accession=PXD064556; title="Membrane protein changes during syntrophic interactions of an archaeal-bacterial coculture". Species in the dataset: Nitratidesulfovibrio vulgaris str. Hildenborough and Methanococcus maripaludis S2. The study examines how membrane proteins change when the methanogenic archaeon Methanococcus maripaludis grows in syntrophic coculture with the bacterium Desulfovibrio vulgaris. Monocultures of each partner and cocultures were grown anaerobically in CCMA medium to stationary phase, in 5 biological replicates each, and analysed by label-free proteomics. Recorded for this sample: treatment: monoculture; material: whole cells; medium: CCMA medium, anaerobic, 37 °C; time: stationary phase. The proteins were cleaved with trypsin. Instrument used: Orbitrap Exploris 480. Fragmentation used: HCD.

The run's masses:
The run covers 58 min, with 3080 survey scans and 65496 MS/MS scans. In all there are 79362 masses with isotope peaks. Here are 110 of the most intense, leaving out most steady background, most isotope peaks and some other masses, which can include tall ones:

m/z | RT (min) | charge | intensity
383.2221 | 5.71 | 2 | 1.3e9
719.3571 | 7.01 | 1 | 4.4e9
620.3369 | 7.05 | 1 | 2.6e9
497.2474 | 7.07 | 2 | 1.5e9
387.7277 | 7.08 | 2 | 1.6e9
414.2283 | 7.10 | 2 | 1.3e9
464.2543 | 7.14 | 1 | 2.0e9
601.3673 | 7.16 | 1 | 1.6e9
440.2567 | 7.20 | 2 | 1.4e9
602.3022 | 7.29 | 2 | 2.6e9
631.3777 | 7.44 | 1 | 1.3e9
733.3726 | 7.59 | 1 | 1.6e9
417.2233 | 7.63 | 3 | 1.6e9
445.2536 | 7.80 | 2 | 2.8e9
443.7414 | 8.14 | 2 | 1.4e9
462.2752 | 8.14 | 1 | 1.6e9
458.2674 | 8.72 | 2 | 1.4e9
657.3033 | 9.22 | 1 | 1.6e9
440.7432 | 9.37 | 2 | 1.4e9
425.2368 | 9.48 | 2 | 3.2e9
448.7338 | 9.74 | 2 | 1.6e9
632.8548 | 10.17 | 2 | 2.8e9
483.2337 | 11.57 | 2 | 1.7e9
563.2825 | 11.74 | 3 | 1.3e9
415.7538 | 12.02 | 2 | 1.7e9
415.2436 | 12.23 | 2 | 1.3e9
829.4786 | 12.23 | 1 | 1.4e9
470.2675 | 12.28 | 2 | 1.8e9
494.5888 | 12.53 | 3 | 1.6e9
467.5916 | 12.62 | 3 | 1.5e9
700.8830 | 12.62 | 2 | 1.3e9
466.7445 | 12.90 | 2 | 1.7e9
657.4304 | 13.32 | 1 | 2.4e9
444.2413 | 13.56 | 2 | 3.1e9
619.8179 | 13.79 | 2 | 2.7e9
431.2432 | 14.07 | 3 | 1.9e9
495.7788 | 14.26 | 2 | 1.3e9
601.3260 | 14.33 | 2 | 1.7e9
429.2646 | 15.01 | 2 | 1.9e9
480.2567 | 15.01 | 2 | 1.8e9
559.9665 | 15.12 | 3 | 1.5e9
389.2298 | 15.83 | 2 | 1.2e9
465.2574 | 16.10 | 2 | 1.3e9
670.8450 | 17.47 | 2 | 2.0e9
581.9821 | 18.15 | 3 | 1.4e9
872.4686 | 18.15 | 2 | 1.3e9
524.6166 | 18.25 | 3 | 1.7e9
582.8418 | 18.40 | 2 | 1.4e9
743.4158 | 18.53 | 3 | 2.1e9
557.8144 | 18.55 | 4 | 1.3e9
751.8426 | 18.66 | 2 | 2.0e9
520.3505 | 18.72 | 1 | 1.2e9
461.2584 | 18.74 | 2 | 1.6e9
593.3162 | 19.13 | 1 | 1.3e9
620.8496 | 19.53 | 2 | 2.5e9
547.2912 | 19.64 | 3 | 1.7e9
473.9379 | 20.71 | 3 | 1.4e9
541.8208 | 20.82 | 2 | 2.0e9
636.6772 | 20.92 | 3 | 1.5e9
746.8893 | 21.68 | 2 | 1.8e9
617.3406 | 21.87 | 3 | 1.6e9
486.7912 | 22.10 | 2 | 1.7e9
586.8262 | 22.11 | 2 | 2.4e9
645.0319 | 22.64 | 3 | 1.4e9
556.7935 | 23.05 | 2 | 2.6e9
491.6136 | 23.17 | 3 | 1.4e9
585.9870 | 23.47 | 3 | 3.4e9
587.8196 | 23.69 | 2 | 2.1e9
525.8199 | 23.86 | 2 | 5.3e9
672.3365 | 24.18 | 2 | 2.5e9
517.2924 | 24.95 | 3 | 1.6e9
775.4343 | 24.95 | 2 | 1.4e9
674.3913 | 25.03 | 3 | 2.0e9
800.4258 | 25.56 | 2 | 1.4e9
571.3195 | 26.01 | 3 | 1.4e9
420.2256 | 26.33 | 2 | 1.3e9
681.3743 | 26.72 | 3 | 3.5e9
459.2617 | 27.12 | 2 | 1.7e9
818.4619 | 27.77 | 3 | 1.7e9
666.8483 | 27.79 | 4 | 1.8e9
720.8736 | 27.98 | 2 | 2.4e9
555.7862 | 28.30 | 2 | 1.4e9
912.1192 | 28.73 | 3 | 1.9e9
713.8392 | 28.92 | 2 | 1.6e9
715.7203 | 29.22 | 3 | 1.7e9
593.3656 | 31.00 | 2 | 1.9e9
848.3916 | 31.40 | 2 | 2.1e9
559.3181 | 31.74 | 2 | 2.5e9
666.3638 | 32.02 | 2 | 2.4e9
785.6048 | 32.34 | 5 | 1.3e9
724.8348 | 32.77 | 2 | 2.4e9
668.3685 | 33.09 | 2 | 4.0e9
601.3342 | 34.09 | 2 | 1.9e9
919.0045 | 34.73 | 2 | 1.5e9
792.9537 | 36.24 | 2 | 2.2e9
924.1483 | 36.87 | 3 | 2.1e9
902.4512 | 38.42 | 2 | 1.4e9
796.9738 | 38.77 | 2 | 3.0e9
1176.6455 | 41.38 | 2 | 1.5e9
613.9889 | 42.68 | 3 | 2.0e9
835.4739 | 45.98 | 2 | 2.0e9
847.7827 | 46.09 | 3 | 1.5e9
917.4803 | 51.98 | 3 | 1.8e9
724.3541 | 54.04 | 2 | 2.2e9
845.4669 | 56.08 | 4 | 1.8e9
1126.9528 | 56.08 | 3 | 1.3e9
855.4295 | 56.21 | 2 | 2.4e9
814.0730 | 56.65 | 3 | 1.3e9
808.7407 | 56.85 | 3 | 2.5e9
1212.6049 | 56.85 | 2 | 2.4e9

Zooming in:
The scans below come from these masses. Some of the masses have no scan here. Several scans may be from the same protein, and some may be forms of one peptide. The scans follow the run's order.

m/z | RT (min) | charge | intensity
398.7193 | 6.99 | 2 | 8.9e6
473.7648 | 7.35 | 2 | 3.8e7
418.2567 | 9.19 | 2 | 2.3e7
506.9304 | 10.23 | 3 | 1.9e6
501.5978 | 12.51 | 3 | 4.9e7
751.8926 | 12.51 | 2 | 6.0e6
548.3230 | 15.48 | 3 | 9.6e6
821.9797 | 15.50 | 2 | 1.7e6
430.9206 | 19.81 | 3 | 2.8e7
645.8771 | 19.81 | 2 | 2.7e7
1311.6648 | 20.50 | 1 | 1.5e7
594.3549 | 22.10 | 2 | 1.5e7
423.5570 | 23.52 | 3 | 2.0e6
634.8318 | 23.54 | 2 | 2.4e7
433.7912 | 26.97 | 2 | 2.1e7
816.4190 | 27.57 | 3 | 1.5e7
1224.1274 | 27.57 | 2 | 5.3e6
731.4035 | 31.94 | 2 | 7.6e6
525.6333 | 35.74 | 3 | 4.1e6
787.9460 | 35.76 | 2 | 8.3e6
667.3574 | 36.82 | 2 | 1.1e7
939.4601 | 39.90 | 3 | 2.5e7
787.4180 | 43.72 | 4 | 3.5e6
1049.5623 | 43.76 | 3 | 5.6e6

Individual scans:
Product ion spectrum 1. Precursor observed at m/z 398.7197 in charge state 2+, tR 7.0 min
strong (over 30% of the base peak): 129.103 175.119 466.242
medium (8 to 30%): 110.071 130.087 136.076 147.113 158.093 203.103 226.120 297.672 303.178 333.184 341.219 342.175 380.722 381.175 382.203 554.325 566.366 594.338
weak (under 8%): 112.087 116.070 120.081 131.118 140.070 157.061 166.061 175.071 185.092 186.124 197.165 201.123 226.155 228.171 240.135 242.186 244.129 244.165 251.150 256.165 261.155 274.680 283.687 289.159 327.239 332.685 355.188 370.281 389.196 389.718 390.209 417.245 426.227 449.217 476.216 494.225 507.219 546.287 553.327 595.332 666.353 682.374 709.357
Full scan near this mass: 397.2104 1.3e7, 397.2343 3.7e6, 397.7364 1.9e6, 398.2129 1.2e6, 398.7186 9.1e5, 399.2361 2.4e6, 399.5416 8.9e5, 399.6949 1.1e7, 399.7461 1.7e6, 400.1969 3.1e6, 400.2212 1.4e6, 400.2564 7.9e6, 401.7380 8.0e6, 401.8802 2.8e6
Peptide matches:
  IHEVGNK - 0.75
  LHEVGNK - 0.10
Identified fragments for the leading candidate: y1-H2O at 129.103, y1 at 147.113, y6²⁺ at 342.175, H immonium at 110.071, y1-NH3 at 130.087, y5 at 546.287, precursor-H2O²⁺ at 389.718, b2 at 251.150, y2-NH3 at 244.129, precursor-NH3²⁺ at 390.209, y4 at 417.245, y2 at 261.155, b4²⁺ at 240.135

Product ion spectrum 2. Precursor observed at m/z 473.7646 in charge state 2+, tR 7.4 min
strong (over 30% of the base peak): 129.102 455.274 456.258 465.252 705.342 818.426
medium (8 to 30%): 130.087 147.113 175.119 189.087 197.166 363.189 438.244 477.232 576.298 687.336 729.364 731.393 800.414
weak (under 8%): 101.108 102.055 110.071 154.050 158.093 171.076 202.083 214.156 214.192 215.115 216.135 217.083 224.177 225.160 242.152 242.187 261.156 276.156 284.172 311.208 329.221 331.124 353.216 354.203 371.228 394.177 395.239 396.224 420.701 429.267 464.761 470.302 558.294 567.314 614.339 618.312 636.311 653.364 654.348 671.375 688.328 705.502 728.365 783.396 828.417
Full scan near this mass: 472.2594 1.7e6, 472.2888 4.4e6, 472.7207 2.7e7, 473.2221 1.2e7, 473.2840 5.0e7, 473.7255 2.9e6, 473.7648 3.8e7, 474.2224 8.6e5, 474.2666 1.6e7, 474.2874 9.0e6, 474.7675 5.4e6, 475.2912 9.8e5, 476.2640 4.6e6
Peptide matches:
  KIEVNSEK - 0.99
Identified fragments: y1-H2O at 129.102, y6 at 705.342, y7 at 818.426, precursor-NH3²⁺ at 465.252, y5 at 576.298, y1 at 147.113, int SE-CO at 189.087, y4 at 477.232, y6-H2O at 687.336, y1-NH3 at 130.087, b7 at 800.414, y3 at 363.189, int SE at 217.083, E immonium at 102.055, a1 at 101.108, b2 at 242.187, b3-NH3 at 354.203, precursor-H2O²⁺ at 464.761, b2-NH3 at 225.160, b6-H2O at 653.364, b6 at 671.375, b5-NH3 at 567.314, y5-H2O at 558.294, b2-H2O at 224.177, b7-NH3 at 783.396, y2 at 276.156, b6-NH3 at 654.348, int NSE at 331.124, a2 at 214.192, b3-H2O at 353.216, int NS at 202.083, b3 at 371.228, b4 at 470.302

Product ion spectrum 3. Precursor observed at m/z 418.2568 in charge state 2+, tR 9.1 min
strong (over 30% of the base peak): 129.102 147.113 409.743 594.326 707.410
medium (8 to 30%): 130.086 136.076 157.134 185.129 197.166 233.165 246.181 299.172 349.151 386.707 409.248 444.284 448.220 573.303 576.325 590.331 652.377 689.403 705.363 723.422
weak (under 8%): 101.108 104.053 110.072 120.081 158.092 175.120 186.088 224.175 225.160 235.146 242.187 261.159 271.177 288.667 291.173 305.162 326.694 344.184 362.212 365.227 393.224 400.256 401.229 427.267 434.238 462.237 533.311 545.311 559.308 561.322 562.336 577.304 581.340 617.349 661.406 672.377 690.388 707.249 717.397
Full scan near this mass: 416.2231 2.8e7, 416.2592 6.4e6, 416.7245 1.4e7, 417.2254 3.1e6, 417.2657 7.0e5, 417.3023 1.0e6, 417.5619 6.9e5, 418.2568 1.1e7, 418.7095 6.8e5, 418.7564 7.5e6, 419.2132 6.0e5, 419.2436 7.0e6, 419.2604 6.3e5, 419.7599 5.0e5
Peptide matches:
  KIGQYVK - 0.99
Identified fragments: y1-H2O at 129.102, y5 at 594.326, y6 at 707.410, precursor-NH3²⁺ at 409.743, y1 at 147.113, y1-NH3 at 130.086, int GQY at 349.151, b5 at 590.331, y3 at 409.248, Y immonium at 136.076, b5-NH3 at 573.303, y2 at 246.181, b6 at 689.403, int GQYV at 448.220, int IGQ at 299.172, int IGQY at 462.237, a6 at 661.406, b6-NH3 at 672.377, int GQ at 186.088, a5 at 562.336, b2 at 242.187, y6-NH3 at 690.388, a1 at 101.108, int GQ-CO at 158.092, b4 at 427.267, y5-NH3 at 577.304, b2-H2O at 224.175, b2-NH3 at 225.160

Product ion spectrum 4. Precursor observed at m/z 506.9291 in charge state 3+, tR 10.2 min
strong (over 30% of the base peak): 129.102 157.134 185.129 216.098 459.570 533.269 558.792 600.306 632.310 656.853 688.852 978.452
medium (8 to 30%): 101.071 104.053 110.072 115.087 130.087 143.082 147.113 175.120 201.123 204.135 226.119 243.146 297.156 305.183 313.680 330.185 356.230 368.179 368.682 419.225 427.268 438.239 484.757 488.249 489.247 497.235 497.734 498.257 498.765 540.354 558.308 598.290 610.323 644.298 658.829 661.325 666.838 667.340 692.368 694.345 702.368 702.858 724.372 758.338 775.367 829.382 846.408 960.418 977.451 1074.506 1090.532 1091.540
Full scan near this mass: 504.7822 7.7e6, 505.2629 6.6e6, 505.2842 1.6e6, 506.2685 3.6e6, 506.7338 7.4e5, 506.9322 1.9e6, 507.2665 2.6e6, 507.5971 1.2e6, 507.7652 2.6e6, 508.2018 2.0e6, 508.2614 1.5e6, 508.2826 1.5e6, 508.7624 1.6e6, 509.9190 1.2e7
Peptide matches:
  AAIM(+15.99)ADRGDLEGKR - 0.90
Identified fragments: y11²⁺ at 632.310, y10²⁺ at 558.792, y12²⁺ at 688.852, y11-CH4SO²⁺ at 600.306, y12-CH4SO²⁺ at 656.853, y12³⁺ at 459.570, y1 at 175.120, a2 at 115.087, M immonium at 104.053, y13²⁺ at 724.372, y13-CH4SO²⁺ at 692.368, b2 at 143.082
Looks chimeric with: LANKLMANQNNTGK (3+), giving y1 at 147.113, b2 at 185.129, y2 at 204.135, y3 at 305.183, y4 at 419.225, b4 at 427.268, y5 at 533.269, b5 at 540.354, y6 at 661.325, y7 at 775.367, y8 at 846.408, y9 at 977.451, y10 at 1090.532

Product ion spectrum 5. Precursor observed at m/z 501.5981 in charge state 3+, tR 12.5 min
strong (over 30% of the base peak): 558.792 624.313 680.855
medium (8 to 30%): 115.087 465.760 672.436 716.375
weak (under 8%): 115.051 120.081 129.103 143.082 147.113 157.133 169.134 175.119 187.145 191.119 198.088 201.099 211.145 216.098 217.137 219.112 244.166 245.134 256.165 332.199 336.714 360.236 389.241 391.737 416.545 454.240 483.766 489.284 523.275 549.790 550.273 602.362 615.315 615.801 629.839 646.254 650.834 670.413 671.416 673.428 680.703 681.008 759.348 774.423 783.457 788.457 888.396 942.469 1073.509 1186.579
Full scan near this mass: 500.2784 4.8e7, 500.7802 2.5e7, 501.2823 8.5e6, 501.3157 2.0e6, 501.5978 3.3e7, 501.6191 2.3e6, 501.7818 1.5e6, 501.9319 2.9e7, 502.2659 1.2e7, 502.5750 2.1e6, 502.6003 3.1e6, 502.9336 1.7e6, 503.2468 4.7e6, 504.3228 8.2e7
Against scan 4, the neutral mass is about 15.99 Da lighter. Shared peaks include scan 4's b2, y1 and y10²⁺. Moved by the same mass, divided by the ion's charge: that scan's y11²⁺ to 624.313, y12²⁺ to 680.855, y12³⁺ to 454.240, y13²⁺ to 716.375.
Peptide matches:
  AAIMADRGDLEGKR - 0.99
Identified fragments: y11²⁺ at 624.313, y10²⁺ at 558.792, y12²⁺ at 680.855, y13²⁺ at 716.375, a2 at 115.087, y8²⁺ at 465.760, b2 at 143.082, y1 at 175.119, y11-NH3²⁺ at 615.801, b3 at 256.165, y12³⁺ at 454.240, y9²⁺ at 523.275, int IM-CO at 217.137, y3 at 360.236, y5 at 602.362, y11³⁺ at 416.545, y4 at 489.284, int IM at 245.134, y10-H2O²⁺ at 549.790

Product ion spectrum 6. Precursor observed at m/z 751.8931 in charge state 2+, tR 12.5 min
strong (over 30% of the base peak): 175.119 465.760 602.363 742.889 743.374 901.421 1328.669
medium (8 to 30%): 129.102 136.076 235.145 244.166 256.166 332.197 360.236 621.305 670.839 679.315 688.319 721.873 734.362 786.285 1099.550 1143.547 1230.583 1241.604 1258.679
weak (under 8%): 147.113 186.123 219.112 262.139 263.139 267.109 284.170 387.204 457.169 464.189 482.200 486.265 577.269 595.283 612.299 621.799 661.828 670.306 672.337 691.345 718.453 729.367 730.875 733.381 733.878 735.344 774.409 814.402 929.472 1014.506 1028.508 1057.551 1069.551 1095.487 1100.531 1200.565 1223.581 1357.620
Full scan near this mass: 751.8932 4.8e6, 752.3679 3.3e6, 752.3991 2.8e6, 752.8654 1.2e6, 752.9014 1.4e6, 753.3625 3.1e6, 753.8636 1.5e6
Same neutral mass as scan 5, in a different charge state and at about the same time. Recurring here: scan 5's b3, y1, y3, y5 and y8²⁺.
Peptide matches:
  AAIMADRGDLEGKR - 0.99
Identified fragments: precursor-NH3²⁺ at 743.374, y8²⁺ at 465.760, y1 at 175.119, y5 at 602.363, b9 at 901.421, b13 at 1328.669, precursor-H2O²⁺ at 742.889, y3 at 360.236, b11 at 1143.547, y11-NH3 at 1230.583, y10-NH3 at 1099.550, b3 at 256.166, y7 at 774.409, b7 at 729.367, y9-NH3 at 1028.508, y12-NH3²⁺ at 672.337, b12 at 1200.565, b10 at 1014.506, int GK at 186.123, b4 at 387.204

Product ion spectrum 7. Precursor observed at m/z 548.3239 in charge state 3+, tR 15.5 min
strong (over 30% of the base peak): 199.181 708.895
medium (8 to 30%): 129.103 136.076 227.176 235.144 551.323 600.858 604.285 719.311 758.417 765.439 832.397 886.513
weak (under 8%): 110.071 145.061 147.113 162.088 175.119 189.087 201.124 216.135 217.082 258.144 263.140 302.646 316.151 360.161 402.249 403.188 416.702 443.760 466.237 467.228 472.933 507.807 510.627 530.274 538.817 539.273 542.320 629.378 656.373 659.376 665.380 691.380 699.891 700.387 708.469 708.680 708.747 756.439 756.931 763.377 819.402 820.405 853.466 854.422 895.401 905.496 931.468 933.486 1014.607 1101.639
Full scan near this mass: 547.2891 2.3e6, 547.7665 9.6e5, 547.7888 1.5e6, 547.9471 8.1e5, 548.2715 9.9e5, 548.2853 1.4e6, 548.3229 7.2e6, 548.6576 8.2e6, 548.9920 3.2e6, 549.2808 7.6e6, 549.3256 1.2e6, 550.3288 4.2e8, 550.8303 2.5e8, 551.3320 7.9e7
Peptide matches:
  LISEVSKKENLNIR - 0.99
Identified fragments: y12²⁺ at 708.895, a2 at 199.181, y10²⁺ at 600.858, y13²⁺ at 765.439, y7 at 886.513, y9²⁺ at 551.323, y6 at 758.417, b2 at 227.176, y12-NH3²⁺ at 700.387, int SE at 217.082, y11²⁺ at 665.380, y9 at 1101.639, int SK at 216.135, y12³⁺ at 472.933, y1 at 175.119, y8²⁺ at 507.807, y5 at 629.378, y12-H2O²⁺ at 699.891, y8 at 1014.607, int IS at 201.124, y13³⁺ at 510.627, int SEV at 316.151, int SE-CO at 189.087, y11-H2O²⁺ at 656.373, b5 at 542.320, y3 at 402.249, int KE at 258.144, y7²⁺ at 443.760, y13-NH3²⁺ at 756.931, y13-H2O²⁺ at 756.439
Looks chimeric with: YVLDHYER (2+), giving b2 at 263.140, y3 at 467.228, y4 at 604.285, y5 at 719.311, y6 at 832.397, y7 at 931.468

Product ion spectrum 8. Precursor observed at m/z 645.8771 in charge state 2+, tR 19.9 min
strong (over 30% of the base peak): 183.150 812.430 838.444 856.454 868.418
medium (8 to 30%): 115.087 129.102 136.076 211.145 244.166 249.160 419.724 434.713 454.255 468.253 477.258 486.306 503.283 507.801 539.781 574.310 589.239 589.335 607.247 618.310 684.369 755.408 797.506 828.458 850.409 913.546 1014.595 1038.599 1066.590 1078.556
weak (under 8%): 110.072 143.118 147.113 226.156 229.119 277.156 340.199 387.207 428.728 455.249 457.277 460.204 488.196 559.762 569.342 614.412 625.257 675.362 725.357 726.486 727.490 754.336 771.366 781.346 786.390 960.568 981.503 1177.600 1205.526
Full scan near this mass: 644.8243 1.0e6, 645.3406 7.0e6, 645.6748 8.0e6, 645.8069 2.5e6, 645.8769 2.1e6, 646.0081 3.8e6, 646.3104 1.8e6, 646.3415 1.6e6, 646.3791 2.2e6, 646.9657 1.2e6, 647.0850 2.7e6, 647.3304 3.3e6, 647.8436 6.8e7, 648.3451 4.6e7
Peptide matches:
  IYTGELKPTLR - 0.90
Identified fragments: y9 at 1014.595, y9²⁺ at 507.801, y8 at 913.546, y4 at 486.306, a2 at 249.160, Y immonium at 136.076, y10²⁺ at 589.335, y6 at 727.490, b2 at 277.156, y8²⁺ at 457.277

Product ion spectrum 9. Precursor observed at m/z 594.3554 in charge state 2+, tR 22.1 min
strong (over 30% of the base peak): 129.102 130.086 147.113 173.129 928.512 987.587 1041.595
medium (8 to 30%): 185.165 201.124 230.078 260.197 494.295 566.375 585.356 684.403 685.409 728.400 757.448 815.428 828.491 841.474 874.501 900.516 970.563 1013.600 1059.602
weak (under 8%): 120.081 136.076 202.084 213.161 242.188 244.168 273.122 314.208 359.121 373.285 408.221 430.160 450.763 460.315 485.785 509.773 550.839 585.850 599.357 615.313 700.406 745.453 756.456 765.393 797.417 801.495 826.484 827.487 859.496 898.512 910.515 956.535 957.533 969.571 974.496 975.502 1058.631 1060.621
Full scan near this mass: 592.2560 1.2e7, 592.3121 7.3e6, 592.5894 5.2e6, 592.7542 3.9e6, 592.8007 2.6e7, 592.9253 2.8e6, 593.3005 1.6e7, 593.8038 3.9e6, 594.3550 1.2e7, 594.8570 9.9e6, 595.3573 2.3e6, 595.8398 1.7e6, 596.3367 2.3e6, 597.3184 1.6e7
Peptide matches:
  SILERESLLK - 0.99
Identified fragments: b8 at 928.512, b9 at 1041.595, y1 at 147.113, a2 at 173.129, y8 at 987.587, y1-H2O at 129.102, y1-NH3 at 130.086, b7 at 815.428, a9 at 1013.600, a8 at 900.516, y2 at 260.197, b2 at 201.124, y8²⁺ at 494.295, y7 at 874.501, b6 at 728.400, precursor-H2O²⁺ at 585.356, y8-NH3 at 970.563, y9²⁺ at 550.839, y6 at 745.453, y4 at 460.315, b7-H2O at 797.417, b5 at 599.357, y2-H2O at 242.188, b7²⁺ at 408.221, y3 at 373.285, y8-NH3²⁺ at 485.785, y8-H2O at 969.571, b3 at 314.208

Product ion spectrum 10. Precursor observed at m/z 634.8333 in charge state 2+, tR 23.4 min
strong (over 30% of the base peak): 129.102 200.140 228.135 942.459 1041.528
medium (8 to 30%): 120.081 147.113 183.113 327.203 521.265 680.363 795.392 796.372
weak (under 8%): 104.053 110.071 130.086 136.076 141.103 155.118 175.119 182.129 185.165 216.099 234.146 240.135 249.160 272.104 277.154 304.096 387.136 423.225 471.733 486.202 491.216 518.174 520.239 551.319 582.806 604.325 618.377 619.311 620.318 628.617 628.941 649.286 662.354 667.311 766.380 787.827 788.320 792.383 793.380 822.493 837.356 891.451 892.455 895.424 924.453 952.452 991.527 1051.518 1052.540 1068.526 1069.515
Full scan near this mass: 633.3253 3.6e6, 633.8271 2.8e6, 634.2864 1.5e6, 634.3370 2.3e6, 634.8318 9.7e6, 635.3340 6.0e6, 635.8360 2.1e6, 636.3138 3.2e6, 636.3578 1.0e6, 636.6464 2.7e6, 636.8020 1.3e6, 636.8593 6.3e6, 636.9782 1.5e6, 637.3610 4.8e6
Peptide matches:
  NIVFDEKFEK - 0.99
Identified fragments: a2 at 200.140, y8 at 1041.528, y7 at 942.459, b2 at 228.135, y1-H2O at 129.102, y6 at 795.392, b3 at 327.203, y8²⁺ at 521.265, y1 at 147.113, y5 at 680.363, F immonium at 120.081, y4 at 551.319, y3 at 423.225, y1-NH3 at 130.086, y7²⁺ at 471.733, int FDEK at 520.239, y7-H2O at 924.453, int VFDE at 491.216, y5-H2O at 662.354

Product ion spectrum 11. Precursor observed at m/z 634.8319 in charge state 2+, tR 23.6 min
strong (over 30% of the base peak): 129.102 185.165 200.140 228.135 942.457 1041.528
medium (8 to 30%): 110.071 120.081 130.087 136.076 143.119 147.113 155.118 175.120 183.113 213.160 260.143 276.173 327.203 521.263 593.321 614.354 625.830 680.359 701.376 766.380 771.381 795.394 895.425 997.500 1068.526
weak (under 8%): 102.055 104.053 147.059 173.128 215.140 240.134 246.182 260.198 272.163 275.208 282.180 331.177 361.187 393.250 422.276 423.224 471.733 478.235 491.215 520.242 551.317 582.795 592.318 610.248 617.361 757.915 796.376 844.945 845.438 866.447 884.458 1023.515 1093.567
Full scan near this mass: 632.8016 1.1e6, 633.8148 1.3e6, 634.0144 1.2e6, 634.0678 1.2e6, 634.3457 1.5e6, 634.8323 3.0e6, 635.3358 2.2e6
Same precursor as scan 10 and at about the same time. Shared peaks include scan 10's y3, y4, y5, y6, y7, y7²⁺, y8 and y8²⁺.
Peptide matches:
  NIVFDEKFEK - 0.99
Identified fragments: a2 at 200.140, y1-H2O at 129.102, y8 at 1041.528, y7 at 942.457, b2 at 228.135, int IV-CO at 185.165, y1 at 147.113, y6 at 795.394, F immonium at 120.081, int KF at 276.173, precursor-H2O²⁺ at 625.830, y8²⁺ at 521.263, y5 at 680.359, y1-NH3 at 130.087, b3 at 327.203, int IV at 213.160, y3 at 423.224, E immonium at 102.055, y7²⁺ at 471.733, int FDEK at 520.242, y4 at 551.317, int VFDE at 491.215, y8-H2O at 1023.515

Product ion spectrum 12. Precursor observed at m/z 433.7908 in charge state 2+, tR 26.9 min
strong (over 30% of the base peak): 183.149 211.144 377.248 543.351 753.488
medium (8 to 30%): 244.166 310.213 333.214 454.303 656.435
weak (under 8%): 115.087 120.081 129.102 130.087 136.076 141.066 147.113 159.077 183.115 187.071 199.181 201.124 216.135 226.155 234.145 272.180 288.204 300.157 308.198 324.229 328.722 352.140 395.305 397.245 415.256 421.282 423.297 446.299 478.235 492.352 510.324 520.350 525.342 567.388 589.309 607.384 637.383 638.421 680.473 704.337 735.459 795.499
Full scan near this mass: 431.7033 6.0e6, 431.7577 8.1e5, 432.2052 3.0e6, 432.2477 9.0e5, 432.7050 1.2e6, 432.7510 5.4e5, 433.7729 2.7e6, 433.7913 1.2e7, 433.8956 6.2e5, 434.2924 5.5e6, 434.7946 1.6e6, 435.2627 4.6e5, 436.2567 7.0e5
Peptide matches:
  LPLPIVSK - 0.99
Identified fragments: y5 at 543.351, a2 at 183.149, b2 at 211.144, y7²⁺ at 377.248, y7 at 753.488, y6 at 656.435, y3 at 333.214, int PIV at 310.213, y5²⁺ at 272.180, y2 at 234.145, b3 at 324.229, y1-H2O at 129.102, int PLPIV at 520.350, y1 at 147.113, int PIVS at 397.245, b4 at 421.282, y5-H2O at 525.342, y4 at 446.299, int PLPIVS at 607.384, y1-NH3 at 130.087, int LPIV at 423.297, int PLP at 308.198, y6-H2O at 638.421, y6²⁺ at 328.722, y2-H2O at 216.135

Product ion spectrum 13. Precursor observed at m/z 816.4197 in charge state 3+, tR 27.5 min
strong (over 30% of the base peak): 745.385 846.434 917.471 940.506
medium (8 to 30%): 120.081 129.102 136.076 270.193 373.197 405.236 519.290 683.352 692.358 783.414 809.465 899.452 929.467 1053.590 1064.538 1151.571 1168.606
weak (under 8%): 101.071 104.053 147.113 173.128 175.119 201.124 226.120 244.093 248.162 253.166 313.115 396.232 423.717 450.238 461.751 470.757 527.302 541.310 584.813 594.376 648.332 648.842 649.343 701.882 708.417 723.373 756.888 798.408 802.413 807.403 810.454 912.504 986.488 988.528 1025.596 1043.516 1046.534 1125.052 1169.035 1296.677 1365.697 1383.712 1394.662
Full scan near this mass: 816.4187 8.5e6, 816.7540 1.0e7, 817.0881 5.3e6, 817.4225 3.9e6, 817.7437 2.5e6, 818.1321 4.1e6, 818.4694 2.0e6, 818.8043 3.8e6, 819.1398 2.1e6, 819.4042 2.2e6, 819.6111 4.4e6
Peptide matches:
  LRPQVNTMIDQSFATPETATAR - 0.99
Identified fragments: y7 at 745.385, y9 at 917.471, y8 at 846.434, b8 at 940.506, y10 at 1064.538, b9 at 1053.590, y11 at 1151.571, y7²⁺ at 373.197, b12²⁺ at 692.358, b7 at 809.465, F immonium at 120.081, b12-H2O²⁺ at 683.352, b7²⁺ at 405.236, y9-H2O at 899.452, y5 at 519.290, b2 at 270.193, b2-NH3 at 253.166, b8²⁺ at 470.757, b12-H2O at 1365.697, y8²⁺ at 423.717, M immonium at 104.053, a9 at 1025.596, int DQ at 244.093, b9²⁺ at 527.302, b10²⁺ at 584.813, y6 at 648.332, b11 at 1296.677, b6 at 708.417, b5 at 594.376, b12 at 1383.712, y13 at 1394.662, y1 at 175.119, b7-H2O²⁺ at 396.232, b11²⁺ isotope at 649.343, y10-H2O at 1046.534, Q immonium at 101.071, b8-H2O²⁺ at 461.751, int PQ at 226.120, y9-H2O²⁺ at 450.238, b13-H2O²⁺ at 756.888, b11²⁺ at 648.842

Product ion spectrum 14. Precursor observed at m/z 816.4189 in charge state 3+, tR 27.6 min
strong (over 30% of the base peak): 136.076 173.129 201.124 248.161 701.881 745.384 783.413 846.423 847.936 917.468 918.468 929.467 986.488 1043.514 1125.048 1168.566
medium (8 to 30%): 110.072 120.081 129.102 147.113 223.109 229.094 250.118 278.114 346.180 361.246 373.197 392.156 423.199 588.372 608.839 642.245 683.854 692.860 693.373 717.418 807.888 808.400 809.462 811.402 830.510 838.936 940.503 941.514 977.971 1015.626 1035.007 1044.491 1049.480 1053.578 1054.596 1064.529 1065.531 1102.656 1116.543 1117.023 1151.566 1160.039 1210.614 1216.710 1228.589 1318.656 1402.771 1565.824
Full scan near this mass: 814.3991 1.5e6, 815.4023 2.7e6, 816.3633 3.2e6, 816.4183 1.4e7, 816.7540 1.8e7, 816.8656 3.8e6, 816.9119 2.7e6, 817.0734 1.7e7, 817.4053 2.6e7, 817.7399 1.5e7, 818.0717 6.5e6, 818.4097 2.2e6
The same precursor as scan 13 and at about the same time. Shared peaks include scan 13's b8, b9, y7, y7²⁺, y8, y9, y10 and y11.
Peptide matches:
  LRPQVNTMIDQSFATPETATAR - 0.90
Identified fragments: y7 at 745.384, y8 at 846.423, y9 isotope at 918.468, y9 at 917.468, y10 at 1064.529, b8 isotope at 941.514, y11 at 1151.566, b8 at 940.503, F immonium at 120.081, y7²⁺ at 373.197, b7 at 809.462, b9 at 1053.578

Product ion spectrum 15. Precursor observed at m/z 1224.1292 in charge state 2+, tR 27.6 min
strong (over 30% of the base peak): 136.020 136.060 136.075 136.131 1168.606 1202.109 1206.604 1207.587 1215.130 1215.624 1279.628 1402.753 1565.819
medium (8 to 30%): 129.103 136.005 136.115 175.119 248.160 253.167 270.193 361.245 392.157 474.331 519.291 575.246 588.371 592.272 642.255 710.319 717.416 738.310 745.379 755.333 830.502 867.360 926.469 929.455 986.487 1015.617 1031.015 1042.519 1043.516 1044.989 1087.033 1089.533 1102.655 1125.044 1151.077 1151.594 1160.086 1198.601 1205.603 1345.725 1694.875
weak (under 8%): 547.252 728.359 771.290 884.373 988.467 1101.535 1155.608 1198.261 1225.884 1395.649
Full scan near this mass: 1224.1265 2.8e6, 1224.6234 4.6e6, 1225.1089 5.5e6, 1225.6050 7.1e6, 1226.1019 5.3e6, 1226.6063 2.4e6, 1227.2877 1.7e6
The same neutral mass as scan 13, in a different charge state and at about the same time. Shared peaks include that scan's b2, y1, y5 and y7.
Peptide matches:
  LRPQVNTMIDQSFATPETATAR - 0.90
Identified fragments: b10 at 1168.606, precursor-NH3²⁺ at 1215.624, y12 at 1279.628, precursor-H2O²⁺ at 1215.130, y5 at 519.291, b2-NH3 at 253.167, y1 at 175.119, y7 at 745.379, b2 at 270.193, b10-NH3 at 1151.594, y20²⁺ at 1089.533, b19-NH3²⁺ at 1042.519, y7-NH3 at 728.359, b20²⁺ at 1101.535

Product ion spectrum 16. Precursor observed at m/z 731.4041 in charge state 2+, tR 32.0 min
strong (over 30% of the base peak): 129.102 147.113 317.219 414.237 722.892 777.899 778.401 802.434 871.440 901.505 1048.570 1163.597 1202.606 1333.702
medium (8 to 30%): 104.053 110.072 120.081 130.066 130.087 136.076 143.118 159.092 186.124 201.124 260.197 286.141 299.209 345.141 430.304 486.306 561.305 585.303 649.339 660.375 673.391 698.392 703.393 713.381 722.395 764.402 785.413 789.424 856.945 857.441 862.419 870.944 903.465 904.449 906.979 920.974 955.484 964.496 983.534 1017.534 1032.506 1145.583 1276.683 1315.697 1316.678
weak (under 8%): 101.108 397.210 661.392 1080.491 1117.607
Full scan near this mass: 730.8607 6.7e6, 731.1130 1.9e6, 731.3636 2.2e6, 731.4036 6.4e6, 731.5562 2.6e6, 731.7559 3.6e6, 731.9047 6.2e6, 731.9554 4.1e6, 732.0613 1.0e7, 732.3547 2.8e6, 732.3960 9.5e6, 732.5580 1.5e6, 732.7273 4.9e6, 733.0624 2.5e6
Peptide matches:
  KGIDFVENELGLK - 0.99
Identified fragments: y1-H2O at 129.102, y9 at 1048.570, y12 at 1333.702, y10 at 1163.597, y1 at 147.113, precursor-NH3²⁺ at 722.892, b11 at 1202.606, y3 at 317.219, y8 at 901.505, b4 at 414.237, y7 at 802.434, b9 at 1032.506, y4 at 430.304, y1-NH3 at 130.087, b10 at 1145.583, b3 at 299.209, precursor-H2O²⁺ at 722.395, b12 at 1315.697, y6 at 673.391, b6 at 660.375, y7-NH3 at 785.413, y11 at 1276.683, b5 at 561.305, b2 at 186.124, b12-H2O²⁺ at 649.339, y2 at 260.197, y12-NH3 at 1316.678, F immonium at 120.081, b8 at 903.465, int GID at 286.141, b7 at 789.424, b4-NH3 at 397.210, a1 at 101.108

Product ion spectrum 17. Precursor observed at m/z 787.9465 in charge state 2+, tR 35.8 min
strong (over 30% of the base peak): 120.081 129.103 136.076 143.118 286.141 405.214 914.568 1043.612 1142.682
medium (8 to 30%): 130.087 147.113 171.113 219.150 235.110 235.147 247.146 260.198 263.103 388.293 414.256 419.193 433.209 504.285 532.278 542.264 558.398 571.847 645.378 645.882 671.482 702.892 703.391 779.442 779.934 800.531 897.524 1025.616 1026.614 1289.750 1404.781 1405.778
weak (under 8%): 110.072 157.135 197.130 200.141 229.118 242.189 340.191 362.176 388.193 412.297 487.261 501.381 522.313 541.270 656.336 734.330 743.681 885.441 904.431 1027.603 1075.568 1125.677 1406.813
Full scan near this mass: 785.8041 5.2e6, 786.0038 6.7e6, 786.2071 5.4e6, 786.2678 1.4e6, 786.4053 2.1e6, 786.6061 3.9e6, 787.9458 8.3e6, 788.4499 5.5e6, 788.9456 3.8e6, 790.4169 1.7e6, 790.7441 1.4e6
Peptide matches:
  GIDFVENELGLKLK - 0.50
  GIDFVENELGLKIK - 0.50
Identified fragments for the leading candidate: y9 at 1043.612, b3 at 286.141, a2 at 143.118, y1-H2O at 129.103, y10 at 1142.682, y8 at 914.568, F immonium at 120.081, a4 at 405.214, b2 at 171.113, y5 at 558.398, y3 at 388.293, b4 at 433.209, int DF-CO at 235.110, y1 at 147.113, y12 isotope at 1405.778, y6 at 671.482, y12 at 1404.781, y2 at 260.198, y12²⁺ isotope at 703.391, y12²⁺ at 702.892, int DF at 263.103, y11²⁺ isotope at 645.882, y11 at 1289.750, y11²⁺ at 645.378, a5 at 504.285, y7 at 800.531, int FV at 247.146, int FV-CO at 219.150, b5 at 532.278, y10²⁺ at 571.847, y1-NH3 at 130.087, int ID at 229.118, y2-H2O at 242.189, y4 at 501.381, y9²⁺ at 522.313

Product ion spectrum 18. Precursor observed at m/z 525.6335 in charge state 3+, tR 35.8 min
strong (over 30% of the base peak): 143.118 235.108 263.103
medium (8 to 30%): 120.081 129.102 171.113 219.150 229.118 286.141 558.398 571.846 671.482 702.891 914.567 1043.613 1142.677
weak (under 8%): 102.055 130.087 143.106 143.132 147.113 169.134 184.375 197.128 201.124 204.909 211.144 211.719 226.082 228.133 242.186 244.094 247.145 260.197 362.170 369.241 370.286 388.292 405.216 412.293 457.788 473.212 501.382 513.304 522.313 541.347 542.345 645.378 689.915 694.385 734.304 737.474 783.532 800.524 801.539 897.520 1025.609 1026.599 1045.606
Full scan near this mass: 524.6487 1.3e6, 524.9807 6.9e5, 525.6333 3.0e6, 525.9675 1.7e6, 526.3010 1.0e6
Peptide matches:
  GIDFVENELGLKLK - 0.50
  GIDFVENELGLKIK - 0.50
Identified fragments for the leading candidate: a2 at 143.118, int DF at 263.103, int DF-CO at 235.108, y9 at 1043.613, b2 at 171.113, y8 at 914.567, y5 at 558.398, y12²⁺ at 702.891, y1-H2O at 129.102, y10²⁺ at 571.846, F immonium at 120.081, y6 at 671.482, b3 at 286.141, int FV-CO at 219.150, y10 at 1142.677, int ID at 229.118, y9²⁺ at 522.313, int DFV at 362.170, y1 at 147.113, y2 at 260.197, y7 at 800.524, y11²⁺ at 645.378, y3 at 388.292, int FV at 247.145, y9-H2O at 1025.609, y9-H2O²⁺ at 513.304, int ID-CO at 201.124, y1-NH3 at 130.087, int EN at 244.094, y2-H2O at 242.186, int LGLK at 412.293, y12-NH3²⁺ at 694.385, int EN-H2O at 226.082, E immonium at 102.055, y4 at 501.382, y8²⁺ at 457.788

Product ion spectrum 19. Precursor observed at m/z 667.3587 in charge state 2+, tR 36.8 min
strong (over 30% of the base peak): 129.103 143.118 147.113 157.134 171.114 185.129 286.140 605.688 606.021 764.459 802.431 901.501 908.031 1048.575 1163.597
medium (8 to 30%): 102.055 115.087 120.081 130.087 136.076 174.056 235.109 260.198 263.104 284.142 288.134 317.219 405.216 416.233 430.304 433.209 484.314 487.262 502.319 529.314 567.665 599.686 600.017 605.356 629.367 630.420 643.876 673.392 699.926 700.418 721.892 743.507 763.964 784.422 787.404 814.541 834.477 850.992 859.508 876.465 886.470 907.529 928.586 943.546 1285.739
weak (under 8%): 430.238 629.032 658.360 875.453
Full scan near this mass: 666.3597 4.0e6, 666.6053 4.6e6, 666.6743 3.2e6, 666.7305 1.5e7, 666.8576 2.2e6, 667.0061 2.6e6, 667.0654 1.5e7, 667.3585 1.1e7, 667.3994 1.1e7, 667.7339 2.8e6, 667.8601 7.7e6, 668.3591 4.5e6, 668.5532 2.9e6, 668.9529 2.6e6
Relative to scan 16, the neutral mass is about 128.09 Da lighter. Shared peaks include scan 16's y2, y3, y4, y6, y7, y8, y9 and y10. Moved by the same mass: scan 16's b3 to 171.114 (b2 here), b4 to 286.140 (b3 here), b5 to 433.209 (b4 here).
Peptide matches:
  GIDFVENELGLK - 0.99
Identified fragments: a2 at 143.118, y7 at 802.431, y8 at 901.501, y10 at 1163.597, b3 at 286.140, y1-H2O at 129.103, b2 at 171.114, y9 at 1048.575, y1 at 147.113, y6 at 673.392, int DF-CO at 235.109, F immonium at 120.081, y3 at 317.219, y2 at 260.198, a4 at 405.216, int DF at 263.104, y1-NH3 at 130.087, y7-H2O at 784.422, E immonium at 102.055, y4 at 430.304, b4 at 433.209

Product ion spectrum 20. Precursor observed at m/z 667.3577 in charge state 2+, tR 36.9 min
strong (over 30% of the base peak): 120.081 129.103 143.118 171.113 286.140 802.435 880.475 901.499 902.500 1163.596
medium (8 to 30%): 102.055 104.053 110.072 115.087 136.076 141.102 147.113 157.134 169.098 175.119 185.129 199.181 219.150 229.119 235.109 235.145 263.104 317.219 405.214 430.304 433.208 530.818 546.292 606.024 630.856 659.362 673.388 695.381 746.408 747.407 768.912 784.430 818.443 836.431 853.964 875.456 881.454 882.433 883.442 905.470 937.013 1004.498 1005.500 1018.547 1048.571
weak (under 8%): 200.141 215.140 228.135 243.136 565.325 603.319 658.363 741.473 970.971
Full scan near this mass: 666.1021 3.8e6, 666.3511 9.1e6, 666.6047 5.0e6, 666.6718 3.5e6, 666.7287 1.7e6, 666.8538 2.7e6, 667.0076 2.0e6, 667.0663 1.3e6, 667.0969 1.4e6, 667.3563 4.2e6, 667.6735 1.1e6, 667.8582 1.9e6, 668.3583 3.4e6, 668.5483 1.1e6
Same precursor as scan 19 and at about the same time. The peaks in common include scan 19's y1, y3, y4, y6, y7, y8, y9 and y10.
Peptide matches:
  GIDFVENELGLK - 0.99
Identified fragments: a2 at 143.118, y7 at 802.435, F immonium at 120.081, b3 at 286.140, y1-H2O at 129.103, y8 at 901.499, b2 at 171.113, y10 at 1163.596, y3 at 317.219, y6 at 673.388, y9 at 1048.571, int DF-CO at 235.109, y1 at 147.113, E immonium at 102.055, int DF at 263.104, y4 at 430.304, int ID at 229.119, a4 at 405.214, b4 at 433.208, int EL-CO at 215.140, int EL at 243.136

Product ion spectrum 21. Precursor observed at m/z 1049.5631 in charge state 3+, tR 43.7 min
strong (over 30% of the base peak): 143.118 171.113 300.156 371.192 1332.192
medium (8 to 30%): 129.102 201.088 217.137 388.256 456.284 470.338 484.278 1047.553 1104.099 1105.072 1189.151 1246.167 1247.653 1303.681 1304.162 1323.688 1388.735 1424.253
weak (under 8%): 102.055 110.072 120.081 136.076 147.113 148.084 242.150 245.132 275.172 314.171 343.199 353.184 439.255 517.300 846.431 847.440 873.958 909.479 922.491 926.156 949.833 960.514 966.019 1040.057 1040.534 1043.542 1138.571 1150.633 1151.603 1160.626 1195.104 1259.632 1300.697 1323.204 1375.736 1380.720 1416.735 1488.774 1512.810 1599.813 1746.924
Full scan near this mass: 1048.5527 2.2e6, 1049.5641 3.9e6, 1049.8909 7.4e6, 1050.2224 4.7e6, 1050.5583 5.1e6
Peptide matches:
  GIEALGDNGILYLAFSHKPVEEYIELQK - 0.90
Identified fragments: y23²⁺ at 1332.192, b4 at 371.192, a2 at 143.118, b3 at 300.156, b2 at 171.113, y24²⁺ at 1388.735, y10 at 1247.653, y18²⁺ at 1104.099, y17²⁺ at 1047.553, y22²⁺ at 1303.681, y20²⁺ at 1189.151, y25²⁺ at 1424.253, y21²⁺ at 1246.167, a5 at 456.284, y23-NH3²⁺ at 1323.688, b5 at 484.278, y1-H2O at 129.102, int EA at 201.088, y3 at 388.256, y4 at 517.300, y26²⁺ at 1488.774, y16²⁺ at 966.019, E immonium at 102.055, y15²⁺ at 909.479, y19²⁺ at 1160.626, H immonium at 110.072, y7 at 922.491, y2 at 275.172, precursor-H2O³⁺ at 1043.542, F immonium at 120.081, a4 at 343.199, y1 at 147.113, y14²⁺ at 873.958, b4-H2O at 353.184, int LQ at 242.150, y14 at 1746.924, Y immonium at 136.076, y25³⁺ at 949.833, b20-NH3²⁺ at 1040.057, int IEA at 314.171, y12 at 1512.810

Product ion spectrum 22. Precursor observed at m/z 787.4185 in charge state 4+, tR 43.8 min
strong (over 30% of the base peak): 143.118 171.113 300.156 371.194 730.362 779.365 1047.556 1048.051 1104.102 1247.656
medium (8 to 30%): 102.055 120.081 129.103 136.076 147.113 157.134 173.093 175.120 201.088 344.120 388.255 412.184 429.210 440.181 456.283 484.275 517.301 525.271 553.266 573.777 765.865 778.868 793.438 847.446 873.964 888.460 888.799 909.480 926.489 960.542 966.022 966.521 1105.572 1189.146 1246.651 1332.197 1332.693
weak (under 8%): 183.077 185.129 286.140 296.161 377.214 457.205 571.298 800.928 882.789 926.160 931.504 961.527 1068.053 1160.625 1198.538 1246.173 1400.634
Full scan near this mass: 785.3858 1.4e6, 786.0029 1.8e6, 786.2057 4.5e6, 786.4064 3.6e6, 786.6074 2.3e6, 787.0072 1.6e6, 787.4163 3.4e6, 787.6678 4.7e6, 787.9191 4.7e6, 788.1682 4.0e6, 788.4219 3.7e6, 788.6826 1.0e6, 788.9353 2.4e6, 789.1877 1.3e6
Same neutral mass as scan 21, at another charge and at about the same time. The peaks in common include that scan's y15²⁺, y16²⁺, y17²⁺, y18²⁺, y19²⁺, y20²⁺, y21²⁺ and y23²⁺.
Peptide matches:
  GIEALGDNGILYLAFSHKPVEEYIELQK - 0.99
Identified fragments: a2 at 143.118, y18²⁺ at 1104.102, y17²⁺ isotope at 1048.051, b2 at 171.113, y17²⁺ at 1047.556, y10 at 1247.656, b3 at 300.156, b4 at 371.194, y16²⁺ isotope at 966.521, y23³⁺ isotope at 888.799, y23²⁺ isotope at 1332.693, y16²⁺ at 966.022, y1-H2O at 129.103, y15²⁺ at 909.480, int EA at 201.088, y24³⁺ isotope at 926.489, y20²⁺ at 1189.146, int AL-CO at 157.134, y23²⁺ at 1332.197, int GDNG at 344.120, y14²⁺ at 873.964, Y immonium at 136.076, E immonium at 102.055, y6 at 793.438, F immonium at 120.081, y23³⁺ at 888.460, int EA-CO at 173.093, a5 at 456.283, y4 at 517.301, y3 at 388.255, y1 at 147.113, b5 at 484.275, y24³⁺ at 926.160, y19²⁺ at 1160.625, int AL at 185.129, int LGD at 286.140, int EA-H2O at 183.077, y21²⁺ at 1246.173

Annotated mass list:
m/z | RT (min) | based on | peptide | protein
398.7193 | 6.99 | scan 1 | IHEVGNK (I or L uncertain) | N(4)-bis(aminopropyl)spermidine synthase C-terminal domain-containing protein (Q6LWQ1)
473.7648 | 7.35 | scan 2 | KIEVNSEK | N(4)-bis(aminopropyl)spermidine synthase C-terminal domain-containing protein (Q6LWQ1)
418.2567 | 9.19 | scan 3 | KIGQYVK | N(4)-bis(aminopropyl)spermidine synthase C-terminal domain-containing protein (Q6LWQ1)
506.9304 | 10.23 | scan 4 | AAIM(+15.99)ADRGDLEGKR | N(4)-bis(aminopropyl)spermidine synthase C-terminal domain-containing protein (Q6LWQ1)
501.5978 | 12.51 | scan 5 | AAIMADRGDLEGKR | N(4)-bis(aminopropyl)spermidine synthase C-terminal domain-containing protein (Q6LWQ1)
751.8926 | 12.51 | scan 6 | AAIMADRGDLEGKR | N(4)-bis(aminopropyl)spermidine synthase C-terminal domain-containing protein (Q6LWQ1)
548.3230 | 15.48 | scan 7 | LISEVSKKENLNIR | N(4)-bis(aminopropyl)spermidine synthase C-terminal domain-containing protein (Q6LWQ1)
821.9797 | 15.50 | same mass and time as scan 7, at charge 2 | LISEVSKKENLNIR | N(4)-bis(aminopropyl)spermidine synthase C-terminal domain-containing protein (Q6LWQ1)
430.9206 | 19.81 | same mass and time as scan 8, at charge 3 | IYTGELKPTLR | N(4)-bis(aminopropyl)spermidine synthase C-terminal domain-containing protein (Q6LWQ1)
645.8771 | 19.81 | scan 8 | IYTGELKPTLR | N(4)-bis(aminopropyl)spermidine synthase C-terminal domain-containing protein (Q6LWQ1)
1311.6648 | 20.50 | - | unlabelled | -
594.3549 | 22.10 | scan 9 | SILERESLLK | N(4)-bis(aminopropyl)spermidine synthase C-terminal domain-containing protein (Q6LWQ1)
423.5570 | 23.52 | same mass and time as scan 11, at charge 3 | NIVFDEKFEK | N(4)-bis(aminopropyl)spermidine synthase C-terminal domain-containing protein (Q6LWQ1)
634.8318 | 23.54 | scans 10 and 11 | NIVFDEKFEK | N(4)-bis(aminopropyl)spermidine synthase C-terminal domain-containing protein (Q6LWQ1)
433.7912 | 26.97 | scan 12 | LPLPIVSK | N(4)-bis(aminopropyl)spermidine synthase C-terminal domain-containing protein (Q6LWQ1)
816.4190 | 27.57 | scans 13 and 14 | LRPQVNTMIDQSFATPETATAR | N(4)-bis(aminopropyl)spermidine synthase C-terminal domain-containing protein (Q6LWQ1)
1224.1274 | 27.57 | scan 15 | LRPQVNTMIDQSFATPETATAR | N(4)-bis(aminopropyl)spermidine synthase C-terminal domain-containing protein (Q6LWQ1)
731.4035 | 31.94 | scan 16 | KGIDFVENELGLK | N(4)-bis(aminopropyl)spermidine synthase C-terminal domain-containing protein (Q6LWQ1)
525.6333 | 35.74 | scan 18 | GIDFVENELGLKLK (I or L uncertain) | N(4)-bis(aminopropyl)spermidine synthase C-terminal domain-containing protein (Q6LWQ1)
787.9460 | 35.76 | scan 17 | GIDFVENELGLKLK (I or L uncertain) | N(4)-bis(aminopropyl)spermidine synthase C-terminal domain-containing protein (Q6LWQ1)
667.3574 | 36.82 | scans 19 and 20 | GIDFVENELGLK | N(4)-bis(aminopropyl)spermidine synthase C-terminal domain-containing protein (Q6LWQ1)
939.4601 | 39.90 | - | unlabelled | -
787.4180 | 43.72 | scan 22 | GIEALGDNGILYLAFSHKPVEEYIELQK | N(4)-bis(aminopropyl)spermidine synthase C-terminal domain-containing protein (Q6LWQ1)
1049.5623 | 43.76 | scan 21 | GIEALGDNGILYLAFSHKPVEEYIELQK | N(4)-bis(aminopropyl)spermidine synthase C-terminal domain-containing protein (Q6LWQ1)

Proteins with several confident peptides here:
- Scans 1, 2, 3, 4, 5, 6, 7, 8, 9, 10, 11, 12, 13, 14, 15, 16, 17, 18, 19, 20, 21 and 22: 14 peptides of N(4)-bis(aminopropyl)spermidine synthase C-terminal domain-containing protein (MMP1657, Q6LWQ1). These scans cover residues 56-70, 73-82, 93-107, 119-128, 139-174, 209-222, 261-288, 329-347 and 357-363 of its 390 residues.